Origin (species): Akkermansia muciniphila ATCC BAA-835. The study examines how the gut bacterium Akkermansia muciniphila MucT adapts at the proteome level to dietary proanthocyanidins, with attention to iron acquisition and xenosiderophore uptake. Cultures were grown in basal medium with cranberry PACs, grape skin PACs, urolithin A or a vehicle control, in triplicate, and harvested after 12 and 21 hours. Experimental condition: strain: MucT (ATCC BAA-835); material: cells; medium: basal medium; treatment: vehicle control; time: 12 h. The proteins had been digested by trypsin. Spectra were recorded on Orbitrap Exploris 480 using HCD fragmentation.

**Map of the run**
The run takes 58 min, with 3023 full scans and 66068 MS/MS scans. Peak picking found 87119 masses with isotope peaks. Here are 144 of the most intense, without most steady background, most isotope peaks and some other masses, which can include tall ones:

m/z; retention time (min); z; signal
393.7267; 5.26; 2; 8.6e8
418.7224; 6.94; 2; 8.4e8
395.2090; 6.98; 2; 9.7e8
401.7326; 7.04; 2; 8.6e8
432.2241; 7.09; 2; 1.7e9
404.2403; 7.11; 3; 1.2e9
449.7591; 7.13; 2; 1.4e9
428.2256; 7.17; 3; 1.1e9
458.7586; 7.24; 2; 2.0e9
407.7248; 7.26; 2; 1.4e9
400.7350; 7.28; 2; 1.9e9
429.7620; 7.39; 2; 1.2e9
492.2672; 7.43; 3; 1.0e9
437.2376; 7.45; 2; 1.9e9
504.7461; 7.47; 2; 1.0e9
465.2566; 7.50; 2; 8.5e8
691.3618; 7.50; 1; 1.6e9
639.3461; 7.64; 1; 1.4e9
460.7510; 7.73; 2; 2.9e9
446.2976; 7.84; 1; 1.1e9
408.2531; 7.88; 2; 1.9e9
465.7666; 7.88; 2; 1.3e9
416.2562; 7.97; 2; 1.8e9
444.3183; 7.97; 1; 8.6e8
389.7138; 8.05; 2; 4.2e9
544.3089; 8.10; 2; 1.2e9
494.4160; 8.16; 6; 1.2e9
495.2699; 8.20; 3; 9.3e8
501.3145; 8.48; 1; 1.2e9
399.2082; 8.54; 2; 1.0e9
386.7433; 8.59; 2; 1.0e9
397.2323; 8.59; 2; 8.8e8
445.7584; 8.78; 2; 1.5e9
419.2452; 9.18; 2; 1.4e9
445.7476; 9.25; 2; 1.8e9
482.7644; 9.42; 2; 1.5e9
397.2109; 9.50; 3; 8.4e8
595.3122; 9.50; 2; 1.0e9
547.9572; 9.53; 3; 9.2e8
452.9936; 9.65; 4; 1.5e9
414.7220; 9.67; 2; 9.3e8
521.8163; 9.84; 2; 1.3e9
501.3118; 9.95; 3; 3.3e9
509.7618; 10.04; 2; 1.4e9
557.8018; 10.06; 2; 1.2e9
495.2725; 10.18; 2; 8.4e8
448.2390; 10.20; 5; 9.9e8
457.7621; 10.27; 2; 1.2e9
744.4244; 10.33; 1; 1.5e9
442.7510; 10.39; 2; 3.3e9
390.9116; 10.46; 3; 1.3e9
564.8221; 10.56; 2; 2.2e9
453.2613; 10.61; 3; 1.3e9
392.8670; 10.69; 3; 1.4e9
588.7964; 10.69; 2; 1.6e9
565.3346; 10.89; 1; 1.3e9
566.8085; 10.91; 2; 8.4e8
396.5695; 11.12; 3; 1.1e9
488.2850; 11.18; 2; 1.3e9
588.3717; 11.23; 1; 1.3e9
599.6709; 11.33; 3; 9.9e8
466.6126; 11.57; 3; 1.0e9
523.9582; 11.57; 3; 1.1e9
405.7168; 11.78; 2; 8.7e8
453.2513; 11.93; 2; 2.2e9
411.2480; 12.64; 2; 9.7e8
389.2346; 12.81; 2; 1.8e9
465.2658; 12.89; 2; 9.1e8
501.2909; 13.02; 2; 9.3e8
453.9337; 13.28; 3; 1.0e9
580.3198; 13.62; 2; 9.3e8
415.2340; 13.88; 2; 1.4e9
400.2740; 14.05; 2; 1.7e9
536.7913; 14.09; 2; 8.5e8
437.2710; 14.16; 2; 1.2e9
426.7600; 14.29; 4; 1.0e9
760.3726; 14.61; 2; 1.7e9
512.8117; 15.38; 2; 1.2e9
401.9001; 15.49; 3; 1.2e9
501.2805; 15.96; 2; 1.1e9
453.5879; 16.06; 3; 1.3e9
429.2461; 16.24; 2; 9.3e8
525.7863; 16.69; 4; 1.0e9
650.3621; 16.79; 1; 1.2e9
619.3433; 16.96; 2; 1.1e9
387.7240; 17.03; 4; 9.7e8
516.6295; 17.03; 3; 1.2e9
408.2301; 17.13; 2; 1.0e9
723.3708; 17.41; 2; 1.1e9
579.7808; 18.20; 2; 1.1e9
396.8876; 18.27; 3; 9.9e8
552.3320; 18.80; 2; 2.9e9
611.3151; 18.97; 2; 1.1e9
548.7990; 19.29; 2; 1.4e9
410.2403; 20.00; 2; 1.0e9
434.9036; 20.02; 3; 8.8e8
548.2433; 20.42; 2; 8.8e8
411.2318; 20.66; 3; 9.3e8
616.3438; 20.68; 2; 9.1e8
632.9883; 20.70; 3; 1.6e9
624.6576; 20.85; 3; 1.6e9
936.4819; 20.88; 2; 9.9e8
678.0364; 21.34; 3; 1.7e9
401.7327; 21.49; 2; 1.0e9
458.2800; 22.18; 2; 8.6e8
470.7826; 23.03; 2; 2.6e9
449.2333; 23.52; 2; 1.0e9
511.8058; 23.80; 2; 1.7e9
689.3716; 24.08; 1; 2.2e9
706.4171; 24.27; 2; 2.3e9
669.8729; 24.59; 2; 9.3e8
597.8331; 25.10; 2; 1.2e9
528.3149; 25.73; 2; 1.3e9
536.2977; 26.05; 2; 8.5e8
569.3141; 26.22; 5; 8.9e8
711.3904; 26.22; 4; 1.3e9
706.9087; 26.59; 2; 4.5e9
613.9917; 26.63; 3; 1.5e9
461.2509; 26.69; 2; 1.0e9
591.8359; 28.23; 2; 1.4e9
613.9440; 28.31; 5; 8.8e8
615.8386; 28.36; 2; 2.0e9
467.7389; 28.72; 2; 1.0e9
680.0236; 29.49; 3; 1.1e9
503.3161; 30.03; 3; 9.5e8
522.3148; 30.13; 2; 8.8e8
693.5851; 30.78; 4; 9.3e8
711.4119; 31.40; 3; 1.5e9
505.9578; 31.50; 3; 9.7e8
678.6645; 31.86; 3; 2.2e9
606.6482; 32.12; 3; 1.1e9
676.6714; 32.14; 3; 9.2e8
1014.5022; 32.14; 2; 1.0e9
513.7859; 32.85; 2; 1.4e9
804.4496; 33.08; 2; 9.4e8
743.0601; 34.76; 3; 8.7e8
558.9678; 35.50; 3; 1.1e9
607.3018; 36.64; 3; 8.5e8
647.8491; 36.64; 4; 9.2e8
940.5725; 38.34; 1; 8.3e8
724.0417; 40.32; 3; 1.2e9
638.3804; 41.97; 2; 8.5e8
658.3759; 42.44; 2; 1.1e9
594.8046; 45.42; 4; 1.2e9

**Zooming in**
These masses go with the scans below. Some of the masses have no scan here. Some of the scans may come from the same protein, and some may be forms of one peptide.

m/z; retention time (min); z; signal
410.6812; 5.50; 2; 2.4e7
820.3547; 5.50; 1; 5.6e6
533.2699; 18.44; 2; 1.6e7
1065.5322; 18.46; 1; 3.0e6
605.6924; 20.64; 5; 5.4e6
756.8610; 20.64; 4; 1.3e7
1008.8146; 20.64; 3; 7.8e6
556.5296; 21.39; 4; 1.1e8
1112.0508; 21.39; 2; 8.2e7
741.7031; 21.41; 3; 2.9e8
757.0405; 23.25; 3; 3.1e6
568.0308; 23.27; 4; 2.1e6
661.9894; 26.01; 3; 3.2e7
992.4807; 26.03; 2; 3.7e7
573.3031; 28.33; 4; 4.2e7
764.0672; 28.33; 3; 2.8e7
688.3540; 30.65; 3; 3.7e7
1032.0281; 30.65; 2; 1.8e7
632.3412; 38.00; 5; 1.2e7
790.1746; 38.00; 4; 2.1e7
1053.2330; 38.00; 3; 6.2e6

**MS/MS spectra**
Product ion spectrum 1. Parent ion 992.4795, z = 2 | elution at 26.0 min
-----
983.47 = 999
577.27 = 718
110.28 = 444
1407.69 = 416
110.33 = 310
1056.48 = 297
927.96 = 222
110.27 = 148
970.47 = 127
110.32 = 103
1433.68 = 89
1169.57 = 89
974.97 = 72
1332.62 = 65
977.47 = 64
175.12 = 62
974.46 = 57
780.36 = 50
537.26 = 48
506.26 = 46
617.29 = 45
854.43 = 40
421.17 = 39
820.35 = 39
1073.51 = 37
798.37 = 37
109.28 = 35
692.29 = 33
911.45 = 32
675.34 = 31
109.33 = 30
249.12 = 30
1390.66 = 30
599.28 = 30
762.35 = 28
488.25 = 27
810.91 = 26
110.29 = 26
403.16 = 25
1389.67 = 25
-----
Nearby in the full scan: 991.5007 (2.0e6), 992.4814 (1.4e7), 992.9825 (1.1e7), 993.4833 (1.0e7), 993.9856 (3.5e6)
Fragment ions:
* 175.12 = y1
* 249.12 = a2
* 403.16 = b4-H2O
* 421.17 = b4
* 537.26 = y10^2+
* 577.27 = y6
* 617.29 = b6-H2O
* 692.29 = y7
* 780.36 = b7-H2O
* 798.37 = b7
* 810.91 = y15^2+
* 820.35 = y8
* 854.43 = y16^2+
* 911.45 = b8
* 927.96 = y17^2+
* 983.47 = precursor-H2O^2+
* 1056.48 = y10-NH3
* 1073.51 = y10
* 1169.57 = y11-NH3
* 1332.62 = y12-NH3
* 1389.67 = b12-H2O
* 1390.66 = b12-NH3
* 1407.69 = b12
* 1433.68 = y13-NH3
Potential peptides: {"EFSGITYLPRQDGSSNGR": "99%"}
Protein: beta-galactosidase (Amuc_0824, B2UQC2)

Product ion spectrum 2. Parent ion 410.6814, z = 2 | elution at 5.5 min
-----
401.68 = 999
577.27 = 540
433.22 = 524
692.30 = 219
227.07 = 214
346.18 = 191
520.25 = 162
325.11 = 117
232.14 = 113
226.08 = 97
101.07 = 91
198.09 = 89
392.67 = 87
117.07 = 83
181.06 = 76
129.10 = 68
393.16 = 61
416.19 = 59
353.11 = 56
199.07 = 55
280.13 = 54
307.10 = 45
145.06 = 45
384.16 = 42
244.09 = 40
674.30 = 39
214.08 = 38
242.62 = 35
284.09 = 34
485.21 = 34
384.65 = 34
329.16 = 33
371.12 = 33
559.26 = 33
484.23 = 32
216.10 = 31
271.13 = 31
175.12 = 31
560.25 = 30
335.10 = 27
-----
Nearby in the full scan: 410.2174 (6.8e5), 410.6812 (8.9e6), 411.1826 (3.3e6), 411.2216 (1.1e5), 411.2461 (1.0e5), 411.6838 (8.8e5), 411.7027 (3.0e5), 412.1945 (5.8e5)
Relative to scan 1, the neutral mass is about 1163.60 Da lighter. The peaks in common include that scan's y1, y6 and y7. Shifted by that mass: that scan's b12 to 244.09 (b2 here).
Fragment ions:
* 101.07 = a1
* 117.07 = int. GS-CO
* 145.06 = int. GS
* 175.12 = y1
* 216.10 = a2
* 226.08 = b2-H2O
* 227.07 = b2-NH3
* 232.14 = y2
* 244.09 = b2
* 280.13 = y6-H2O^2+
* 284.09 = b3-NH3
* 329.16 = y3-NH3
* 346.18 = y3
* 371.12 = b4-NH3
* 401.68 = precursor-H2O^2+
* 416.19 = y4-NH3
* 433.22 = y4
* 520.25 = y5
* 559.26 = y6-H2O
* 560.25 = y6-NH3
* 577.27 = y6
* 692.30 = y7
Potential peptides: {"QDGSSNGR": "99%"}
Protein: beta-galactosidase (Amuc_0824, B2UQC2)

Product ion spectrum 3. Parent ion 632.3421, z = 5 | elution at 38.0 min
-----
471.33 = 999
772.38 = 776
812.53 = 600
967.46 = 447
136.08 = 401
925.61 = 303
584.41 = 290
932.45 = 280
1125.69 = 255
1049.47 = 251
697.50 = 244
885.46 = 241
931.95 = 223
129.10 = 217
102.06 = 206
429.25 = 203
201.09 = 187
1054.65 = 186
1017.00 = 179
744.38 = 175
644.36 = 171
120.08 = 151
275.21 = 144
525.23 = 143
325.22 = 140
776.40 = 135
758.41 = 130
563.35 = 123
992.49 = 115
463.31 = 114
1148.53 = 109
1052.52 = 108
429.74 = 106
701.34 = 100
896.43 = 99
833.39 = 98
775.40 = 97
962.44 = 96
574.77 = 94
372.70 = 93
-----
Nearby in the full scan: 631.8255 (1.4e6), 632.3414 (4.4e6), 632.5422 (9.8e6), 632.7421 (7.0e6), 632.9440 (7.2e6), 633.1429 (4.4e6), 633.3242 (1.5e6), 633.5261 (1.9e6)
Fragment ions:
* 102.06 = immonium E
* 120.08 = immonium F
* 129.10 = y1-H2O
* 136.08 = immonium Y
* 201.09 = int. EA
* 275.21 = y2
* 325.22 = int. PVK
* 463.31 = y8^2+
* 471.33 = y4
* 563.35 = y10^2+
* 584.41 = y5
* 697.50 = y6
* 701.34 = b5
* 744.38 = a6
* 758.41 = y21^3+
* 772.38 = b6
* 812.53 = y7
* 885.46 = b7
* 896.43 = b15^2+
* 925.61 = y8
* 931.95 = b16^2+
* 932.45 = b16^2+ 13C
* 967.46 = b17^2+
* 1017.00 = b18^2+
* 1052.52 = b19^2+
* 1054.65 = y9
* 1125.69 = y10
Potential peptides: {"YFRFSALSEAQGRDYAAVAELDIIPVKK": "99%"}
Protein: beta-galactosidase (Amuc_0824, B2UQC2)

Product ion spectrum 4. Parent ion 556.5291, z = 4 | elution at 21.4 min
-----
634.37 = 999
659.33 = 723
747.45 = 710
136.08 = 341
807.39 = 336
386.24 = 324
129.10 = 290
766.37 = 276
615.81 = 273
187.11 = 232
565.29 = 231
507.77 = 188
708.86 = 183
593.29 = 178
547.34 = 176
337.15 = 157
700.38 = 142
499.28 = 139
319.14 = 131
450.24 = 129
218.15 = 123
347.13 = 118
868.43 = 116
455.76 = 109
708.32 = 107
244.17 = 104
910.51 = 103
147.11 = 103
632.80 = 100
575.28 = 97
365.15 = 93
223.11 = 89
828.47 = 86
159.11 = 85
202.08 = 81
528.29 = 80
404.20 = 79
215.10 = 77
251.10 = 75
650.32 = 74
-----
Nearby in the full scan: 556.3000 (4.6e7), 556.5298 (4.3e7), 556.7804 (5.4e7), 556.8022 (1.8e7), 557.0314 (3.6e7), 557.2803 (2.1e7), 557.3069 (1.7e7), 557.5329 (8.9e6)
Fragment ions:
* 129.10 = y1-H2O
* 136.08 = immonium Y
* 147.11 = y1
* 159.11 = int. SV-CO
* 187.11 = int. SV
* 215.10 = int. VD
* 218.15 = y2
* 223.11 = int. YS-CO
* 251.10 = int. YS
* 386.24 = y4
* 404.20 = b7^2+
* 507.77 = y9^2+
* 565.29 = y10^2+
* 575.28 = b5-H2O
* 593.29 = b5
* 615.81 = y11^2+
* 650.32 = y12-H2O^2+
* 659.33 = y12^2+
* 700.38 = y6
* 708.86 = y13^2+
* 766.37 = y14^2+
* 807.39 = b7
* 828.47 = y7
Potential peptides: {"VKDYSVDVSTDGEKWQPAAK": "99%"}
Protein: beta-galactosidase (Amuc_0824, B2UQC2)
Likely co-fragmented peptide: GGSYLSFRPK, 2+, precursor 556.30. Ions: b3 202.08, y2 244.17, b4 365.15, y5 634.37, y6 747.45, b8 868.43, y7 910.51

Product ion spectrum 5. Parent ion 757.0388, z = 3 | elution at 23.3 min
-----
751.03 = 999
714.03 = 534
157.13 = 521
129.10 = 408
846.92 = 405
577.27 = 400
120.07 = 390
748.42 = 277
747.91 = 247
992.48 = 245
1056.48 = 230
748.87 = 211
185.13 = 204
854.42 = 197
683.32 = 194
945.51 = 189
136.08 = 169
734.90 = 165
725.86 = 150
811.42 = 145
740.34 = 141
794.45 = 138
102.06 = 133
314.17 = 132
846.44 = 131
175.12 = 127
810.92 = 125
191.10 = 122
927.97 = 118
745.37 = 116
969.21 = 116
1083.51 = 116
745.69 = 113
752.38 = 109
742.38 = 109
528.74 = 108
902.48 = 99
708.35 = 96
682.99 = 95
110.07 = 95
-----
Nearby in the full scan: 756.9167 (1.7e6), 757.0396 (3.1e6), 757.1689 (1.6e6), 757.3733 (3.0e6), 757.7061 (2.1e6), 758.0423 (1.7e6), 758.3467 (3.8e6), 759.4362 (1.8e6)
Relative to scan 1, this peptide measures about 285.15 Da heavier. Recurring here: that scan's y1, y6, y15^2+, y16^2+ and y17^2+. Moved by the same mass: that scan's b7 to 1083.51 (b9 here).
Fragment ions:
* 102.06 = a1
* 136.08 = immonium Y
* 175.12 = y1
* 528.74 = y10-NH3^2+
* 577.27 = y6
* 714.03 = y19^3+
* 725.86 = y13^2+
* 751.03 = precursor-H2O^3+
* 810.92 = y15^2+
* 811.42 = y15^2+ 13C
* 846.92 = b14^2+
* 854.42 = y16^2+
* 927.97 = y17^2+
* 992.48 = y18^2+
* 1056.48 = y10-NH3
* 1083.51 = b9
Potential peptides: {"EREFSGITYLPRQDGSSNGR": "90%"}
Protein: beta-galactosidase (Amuc_0824, B2UQC2)

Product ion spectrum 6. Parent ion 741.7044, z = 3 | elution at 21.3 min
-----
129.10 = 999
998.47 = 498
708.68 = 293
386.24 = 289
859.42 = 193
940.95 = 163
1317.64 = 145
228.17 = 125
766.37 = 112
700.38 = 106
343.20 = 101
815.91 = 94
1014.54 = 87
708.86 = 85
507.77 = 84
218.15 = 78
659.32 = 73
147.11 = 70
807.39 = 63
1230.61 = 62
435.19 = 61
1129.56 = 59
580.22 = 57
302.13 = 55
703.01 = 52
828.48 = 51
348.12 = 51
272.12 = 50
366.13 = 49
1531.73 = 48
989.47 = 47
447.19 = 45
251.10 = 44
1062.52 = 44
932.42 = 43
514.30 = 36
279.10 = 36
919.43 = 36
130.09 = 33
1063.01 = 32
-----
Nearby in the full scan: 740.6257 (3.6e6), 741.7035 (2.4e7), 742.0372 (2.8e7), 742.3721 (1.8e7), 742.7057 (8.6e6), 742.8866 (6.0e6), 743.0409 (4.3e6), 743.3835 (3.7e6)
The same neutral mass as scan 4, at another charge and at about the same time. The peaks in common include scan 4's y2, y4, y6, y7, y9^2+, y12^2+, y13^2+ and y14^2+.
Fragment ions:
* 129.10 = y1-H2O
* 130.09 = y1-NH3
* 147.11 = y1
* 218.15 = y2
* 228.17 = b2
* 251.10 = int. YS
* 279.10 = int. DY
* 302.13 = int. SVD
* 343.20 = b3
* 348.12 = int. DYS-H2O
* 366.13 = int. DYS
* 386.24 = y4
* 507.77 = y9^2+
* 514.30 = y5
* 659.32 = y12^2+
* 700.38 = y6
* 708.68 = y19^3+
* 708.86 = y13^2+
* 766.37 = y14^2+
* 807.39 = b7
* 815.91 = y15^2+
* 828.48 = y7
* 859.42 = y16^2+
* 919.43 = b16^2+
* 940.95 = y17^2+
* 989.47 = y18-H2O^2+
* 998.47 = y18^2+
* 1014.54 = y9
* 1062.52 = y19^2+
* 1129.56 = y10
* 1230.61 = y11
* 1317.64 = y12
* 1531.73 = y14
Potential peptides: {"VKDYSVDVSTDGEKWQPAAK": "99%"}
Protein: beta-galactosidase (Amuc_0824, B2UQC2)

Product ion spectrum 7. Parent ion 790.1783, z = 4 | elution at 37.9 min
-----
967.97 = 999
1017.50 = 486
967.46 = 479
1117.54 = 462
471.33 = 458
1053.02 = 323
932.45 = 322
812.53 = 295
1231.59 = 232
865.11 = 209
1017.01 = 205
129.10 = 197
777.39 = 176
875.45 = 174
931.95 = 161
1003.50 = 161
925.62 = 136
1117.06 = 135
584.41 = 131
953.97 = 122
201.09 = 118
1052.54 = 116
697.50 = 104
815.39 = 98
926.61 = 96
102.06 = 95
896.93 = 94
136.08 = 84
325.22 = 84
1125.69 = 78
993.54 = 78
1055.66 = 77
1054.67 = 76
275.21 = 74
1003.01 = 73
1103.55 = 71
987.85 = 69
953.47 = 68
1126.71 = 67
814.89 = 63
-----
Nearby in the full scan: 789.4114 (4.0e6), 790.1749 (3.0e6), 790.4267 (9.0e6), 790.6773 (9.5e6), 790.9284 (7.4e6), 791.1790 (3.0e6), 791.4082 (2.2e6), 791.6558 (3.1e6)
The same neutral mass as scan 3, at another charge and at about the same time. Recurring here: that scan's b18^2+, y2, y4, y5, y6, y7, y8 and y10.
Fragment ions:
* 102.06 = immonium E
* 129.10 = y1-H2O
* 136.08 = immonium Y
* 275.21 = y2
* 325.22 = int. PVK
* 471.33 = y4
* 584.41 = y5
* 697.50 = y6
* 812.53 = y7
* 814.89 = b14^2+
* 815.39 = b14^2+ 13C
* 925.62 = y8
* 931.95 = b16^2+
* 932.45 = b16^2+ 13C
* 967.46 = b17^2+
* 967.97 = b17^2+ 13C
* 993.54 = y18^2+
* 1017.01 = b18^2+
* 1017.50 = b18^2+ 13C
* 1117.06 = b20^2+
* 1125.69 = y10
Potential peptides: {"YFRFSALSEAQGRDYAAVAELDIIPVKK": "90%"}
Protein: beta-galactosidase (Amuc_0824, B2UQC2)

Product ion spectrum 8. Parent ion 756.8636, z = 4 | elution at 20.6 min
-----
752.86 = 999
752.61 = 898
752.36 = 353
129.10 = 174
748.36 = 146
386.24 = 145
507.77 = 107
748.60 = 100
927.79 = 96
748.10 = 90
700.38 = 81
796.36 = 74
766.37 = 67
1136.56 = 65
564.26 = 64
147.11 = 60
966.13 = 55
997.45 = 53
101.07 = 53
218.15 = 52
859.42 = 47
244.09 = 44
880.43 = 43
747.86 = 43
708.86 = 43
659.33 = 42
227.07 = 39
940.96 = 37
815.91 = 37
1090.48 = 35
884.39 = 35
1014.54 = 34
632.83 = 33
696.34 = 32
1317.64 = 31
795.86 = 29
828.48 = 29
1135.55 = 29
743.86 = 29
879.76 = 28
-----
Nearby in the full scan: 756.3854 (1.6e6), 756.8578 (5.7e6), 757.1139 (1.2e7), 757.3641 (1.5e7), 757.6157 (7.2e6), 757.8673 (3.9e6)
Compared with scan 6, this peptide measures about 801.33 Da heavier. Shared peaks include that scan's y9^2+, y12, y12^2+, y13^2+, y14^2+, y15^2+, y16^2+ and y17^2+.
Fragment ions:
* 101.07 = a1
* 129.10 = y1-H2O
* 147.11 = y1
* 218.15 = y2
* 227.07 = b2-NH3
* 244.09 = b2
* 386.24 = y4
* 507.77 = y9^2+
* 564.26 = b11-NH3^2+
* 659.33 = y12^2+
* 700.38 = y6
* 708.86 = y13^2+
* 752.36 = precursor-H2O^4+
* 752.61 = precursor-NH3^4+
* 752.86 = precursor-NH3^4+ 13C
* 766.37 = y14^2+
* 795.86 = b15-H2O^2+
* 796.36 = b15-NH3^2+
* 815.91 = y15^2+
* 859.42 = y16^2+
* 879.76 = y24^3+
* 884.39 = b9-NH3
* 927.79 = y26^3+
* 940.96 = y17^2+
* 966.13 = y27^3+
* 997.45 = b19-NH3^2+
* 1014.54 = y9
* 1090.48 = b21-NH3^2+
* 1317.64 = y12
Potential peptides: {"QDGSSNGRVKDYSVDVSTDGEKWQPAAK": "99%"}
Protein: beta-galactosidase (Amuc_0824, B2UQC2)

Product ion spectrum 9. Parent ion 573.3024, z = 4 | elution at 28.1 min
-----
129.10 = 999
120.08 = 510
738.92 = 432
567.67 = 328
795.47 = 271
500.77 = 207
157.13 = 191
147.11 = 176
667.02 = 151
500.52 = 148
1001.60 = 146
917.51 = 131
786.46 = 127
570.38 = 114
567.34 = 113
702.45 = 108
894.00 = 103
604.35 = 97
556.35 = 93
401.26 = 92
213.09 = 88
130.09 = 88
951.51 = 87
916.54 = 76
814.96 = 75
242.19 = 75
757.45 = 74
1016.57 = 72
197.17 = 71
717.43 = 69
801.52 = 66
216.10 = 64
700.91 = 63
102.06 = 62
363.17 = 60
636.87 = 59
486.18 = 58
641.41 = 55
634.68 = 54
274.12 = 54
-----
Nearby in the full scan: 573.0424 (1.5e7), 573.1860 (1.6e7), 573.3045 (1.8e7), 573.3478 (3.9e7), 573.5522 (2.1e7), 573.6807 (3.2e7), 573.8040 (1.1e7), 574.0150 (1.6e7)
Fragment ions:
* 102.06 = immonium E
* 120.08 = immonium F
* 274.12 = b3-H2O
* 500.52 = y18^4+
* 500.77 = y18^4+ 13C
* 570.38 = y5
* 634.68 = y17^3+
* 636.87 = y11^2+
* 641.41 = y6
* 667.02 = y18^3+
* 700.91 = y12^2+
* 757.45 = y13^2+
* 814.96 = y14^2+
* 894.00 = y16^2+
* 916.54 = y8
* 951.51 = y17^2+
Potential peptides: {"GSFPDSADLQEVKFQAPVKAR": "99%"}
Protein: beta-galactosidase (Amuc_0824, B2UQC2)
Likely co-fragmented peptide: KISQFIAEVKGELKK, 3+, precursor 573.35. Ions: y1 147.11, b2 242.19, b5 604.35, y6 702.45, b6 717.43, y7 801.52, b8 917.51, y9 1001.60

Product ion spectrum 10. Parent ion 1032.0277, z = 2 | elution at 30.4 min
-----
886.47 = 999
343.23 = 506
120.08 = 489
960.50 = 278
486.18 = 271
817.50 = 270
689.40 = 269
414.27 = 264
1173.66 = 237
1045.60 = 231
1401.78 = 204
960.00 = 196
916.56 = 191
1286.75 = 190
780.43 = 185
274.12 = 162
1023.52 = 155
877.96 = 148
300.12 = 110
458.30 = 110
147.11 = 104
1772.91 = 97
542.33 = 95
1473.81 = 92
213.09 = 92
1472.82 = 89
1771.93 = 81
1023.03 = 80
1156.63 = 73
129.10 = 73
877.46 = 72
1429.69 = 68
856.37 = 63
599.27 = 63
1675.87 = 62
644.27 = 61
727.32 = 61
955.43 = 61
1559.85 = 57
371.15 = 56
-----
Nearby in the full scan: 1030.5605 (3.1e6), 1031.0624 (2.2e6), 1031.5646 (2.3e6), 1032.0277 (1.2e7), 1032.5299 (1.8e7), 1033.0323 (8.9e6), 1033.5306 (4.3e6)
Against scan 9, this peptide measures about 227.14 Da lighter. Shifted by that mass, divided by the ion's charge: that scan's y5 to 343.23 (y3 here), y6 to 414.27 (y4 here), y8 to 689.40 (y6 here), y16^2+ to 780.43 (y14^2+ here).
Fragment ions:
* 120.08 = immonium F
* 129.10 = y1-H2O
* 147.11 = y1
* 213.09 = int. PD
* 274.12 = b3-H2O
* 300.12 = int. PDS
* 343.23 = y3
* 414.27 = y4
* 486.18 = int. PDSAD
* 542.33 = y5
* 599.27 = int. PDSADL
* 644.27 = b7-H2O
* 689.40 = y6
* 780.43 = y14^2+
* 817.50 = y7
* 877.46 = y16-H2O^2+
* 877.96 = y16-NH3^2+
* 886.47 = y16^2+
* 916.56 = y8
* 960.00 = y17^2+
* 960.50 = y17^2+ 13C
* 1023.52 = precursor-NH3^2+
* 1045.60 = y9
* 1156.63 = y10-NH3
* 1173.66 = y10
* 1286.75 = y11
* 1401.78 = y12
* 1472.82 = y13
* 1473.81 = y13 13C
* 1559.85 = y14
* 1771.93 = y16
Potential peptides: {"GSFPDSADLQEVKFQAPVK": "99%"}
Protein: beta-galactosidase (Amuc_0824, B2UQC2)

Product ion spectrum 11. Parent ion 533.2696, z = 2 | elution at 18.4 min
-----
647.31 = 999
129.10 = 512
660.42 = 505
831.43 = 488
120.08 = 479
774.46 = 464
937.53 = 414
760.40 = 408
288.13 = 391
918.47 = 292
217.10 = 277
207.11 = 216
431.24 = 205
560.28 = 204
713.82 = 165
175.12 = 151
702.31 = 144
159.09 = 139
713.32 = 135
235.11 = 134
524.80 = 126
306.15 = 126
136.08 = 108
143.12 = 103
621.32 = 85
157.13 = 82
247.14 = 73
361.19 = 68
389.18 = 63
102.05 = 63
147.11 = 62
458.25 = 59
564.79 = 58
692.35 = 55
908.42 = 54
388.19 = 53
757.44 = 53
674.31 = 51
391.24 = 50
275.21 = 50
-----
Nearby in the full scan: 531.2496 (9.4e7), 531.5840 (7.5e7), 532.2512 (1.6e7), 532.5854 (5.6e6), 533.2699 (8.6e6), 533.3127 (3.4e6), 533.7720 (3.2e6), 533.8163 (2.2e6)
Fragment ions:
* 102.05 = immonium E
* 120.08 = immonium F
* 175.12 = y1
* 207.11 = a2
* 217.10 = b2-H2O
* 235.11 = b2
* 288.13 = b3-H2O
* 306.15 = b3
* 431.24 = y4
* 560.28 = y5
* 647.31 = y6
* 760.40 = y7
* 831.43 = y8
* 918.47 = y9
Potential peptides: {"FSALSEAQGR": "99%"}
Protein: beta-galactosidase (Amuc_0824, B2UQC2)

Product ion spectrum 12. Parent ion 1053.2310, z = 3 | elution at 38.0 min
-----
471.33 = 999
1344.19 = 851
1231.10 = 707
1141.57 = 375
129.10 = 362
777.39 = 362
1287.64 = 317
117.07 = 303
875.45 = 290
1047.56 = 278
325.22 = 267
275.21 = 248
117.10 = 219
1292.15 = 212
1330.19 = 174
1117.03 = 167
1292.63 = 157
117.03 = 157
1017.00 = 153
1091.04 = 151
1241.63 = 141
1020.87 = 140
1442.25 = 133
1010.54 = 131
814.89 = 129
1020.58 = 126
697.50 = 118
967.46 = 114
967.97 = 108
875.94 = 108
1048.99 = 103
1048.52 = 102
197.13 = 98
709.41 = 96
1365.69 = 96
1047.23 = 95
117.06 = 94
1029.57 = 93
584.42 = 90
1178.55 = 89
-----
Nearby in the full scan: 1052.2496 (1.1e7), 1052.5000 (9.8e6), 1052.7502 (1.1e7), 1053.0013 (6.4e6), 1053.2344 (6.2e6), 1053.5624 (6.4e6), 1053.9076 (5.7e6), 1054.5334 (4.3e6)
The same neutral mass as scan 3, at another charge and at about the same time. Recurring here: scan 3's b17^2+, b18^2+, y2, y4, y5 and y6.
Fragment ions:
* 129.10 = y1-H2O
* 197.13 = int. PV
* 275.21 = y2
* 325.22 = int. PVK
* 471.33 = y4
* 584.42 = y5
* 697.50 = y6
* 814.89 = b14^2+
* 967.46 = b17^2+
* 1017.00 = b18^2+
* 1020.58 = y19-NH3^2+
* 1047.23 = precursor-H2O^3+
* 1047.56 = precursor-NH3^3+
* 1117.03 = b20^2+
* 1231.10 = b22^2+
* 1287.64 = b23^2+
* 1344.19 = b24^2+
* 1442.25 = b26^2+
Potential peptides: {"YFRFSALSEAQGRDYAAVAELDIIPVKK": "90%"}
Protein: beta-galactosidase (Amuc_0824, B2UQC2)

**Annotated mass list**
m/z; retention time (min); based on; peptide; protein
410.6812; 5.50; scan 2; QDGSSNGR; beta-galactosidase (B2UQC2)
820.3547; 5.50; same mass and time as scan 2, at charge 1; QDGSSNGR; beta-galactosidase (B2UQC2)
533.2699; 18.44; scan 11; FSALSEAQGR; beta-galactosidase (B2UQC2)
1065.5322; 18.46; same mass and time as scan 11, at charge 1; FSALSEAQGR; beta-galactosidase (B2UQC2)
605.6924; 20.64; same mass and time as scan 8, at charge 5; QDGSSNGRVKDYSVDVSTDGEKWQPAAK; beta-galactosidase (B2UQC2)
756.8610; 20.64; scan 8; QDGSSNGRVKDYSVDVSTDGEKWQPAAK; beta-galactosidase (B2UQC2)
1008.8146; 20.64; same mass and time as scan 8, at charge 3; QDGSSNGRVKDYSVDVSTDGEKWQPAAK; beta-galactosidase (B2UQC2)
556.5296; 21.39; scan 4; VKDYSVDVSTDGEKWQPAAK; beta-galactosidase (B2UQC2)
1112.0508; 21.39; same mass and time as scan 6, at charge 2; VKDYSVDVSTDGEKWQPAAK; beta-galactosidase (B2UQC2)
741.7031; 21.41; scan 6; VKDYSVDVSTDGEKWQPAAK; beta-galactosidase (B2UQC2)
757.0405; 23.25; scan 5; EREFSGITYLPRQDGSSNGR; beta-galactosidase (B2UQC2)
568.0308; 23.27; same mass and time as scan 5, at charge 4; EREFSGITYLPRQDGSSNGR; beta-galactosidase (B2UQC2)
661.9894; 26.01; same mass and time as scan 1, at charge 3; EFSGITYLPRQDGSSNGR; beta-galactosidase (B2UQC2)
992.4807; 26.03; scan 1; EFSGITYLPRQDGSSNGR; beta-galactosidase (B2UQC2)
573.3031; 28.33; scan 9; GSFPDSADLQEVKFQAPVKAR; beta-galactosidase (B2UQC2)
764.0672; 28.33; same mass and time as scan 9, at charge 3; GSFPDSADLQEVKFQAPVKAR; beta-galactosidase (B2UQC2)
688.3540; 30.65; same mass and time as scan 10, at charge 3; GSFPDSADLQEVKFQAPVK; beta-galactosidase (B2UQC2)
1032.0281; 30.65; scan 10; GSFPDSADLQEVKFQAPVK; beta-galactosidase (B2UQC2)
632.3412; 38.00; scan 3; YFRFSALSEAQGRDYAAVAELDIIPVKK; beta-galactosidase (B2UQC2)
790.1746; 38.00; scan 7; YFRFSALSEAQGRDYAAVAELDIIPVKK; beta-galactosidase (B2UQC2)
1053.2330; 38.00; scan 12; YFRFSALSEAQGRDYAAVAELDIIPVKK; beta-galactosidase (B2UQC2)

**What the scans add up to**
- Scans 1, 2, 3, 4, 5, 6, 7, 8, 9, 10, 11 and 12: 9 peptides of beta-galactosidase (Amuc_0824, B2UQC2). These scans cover residues 1176-1264 of its 1264 residues.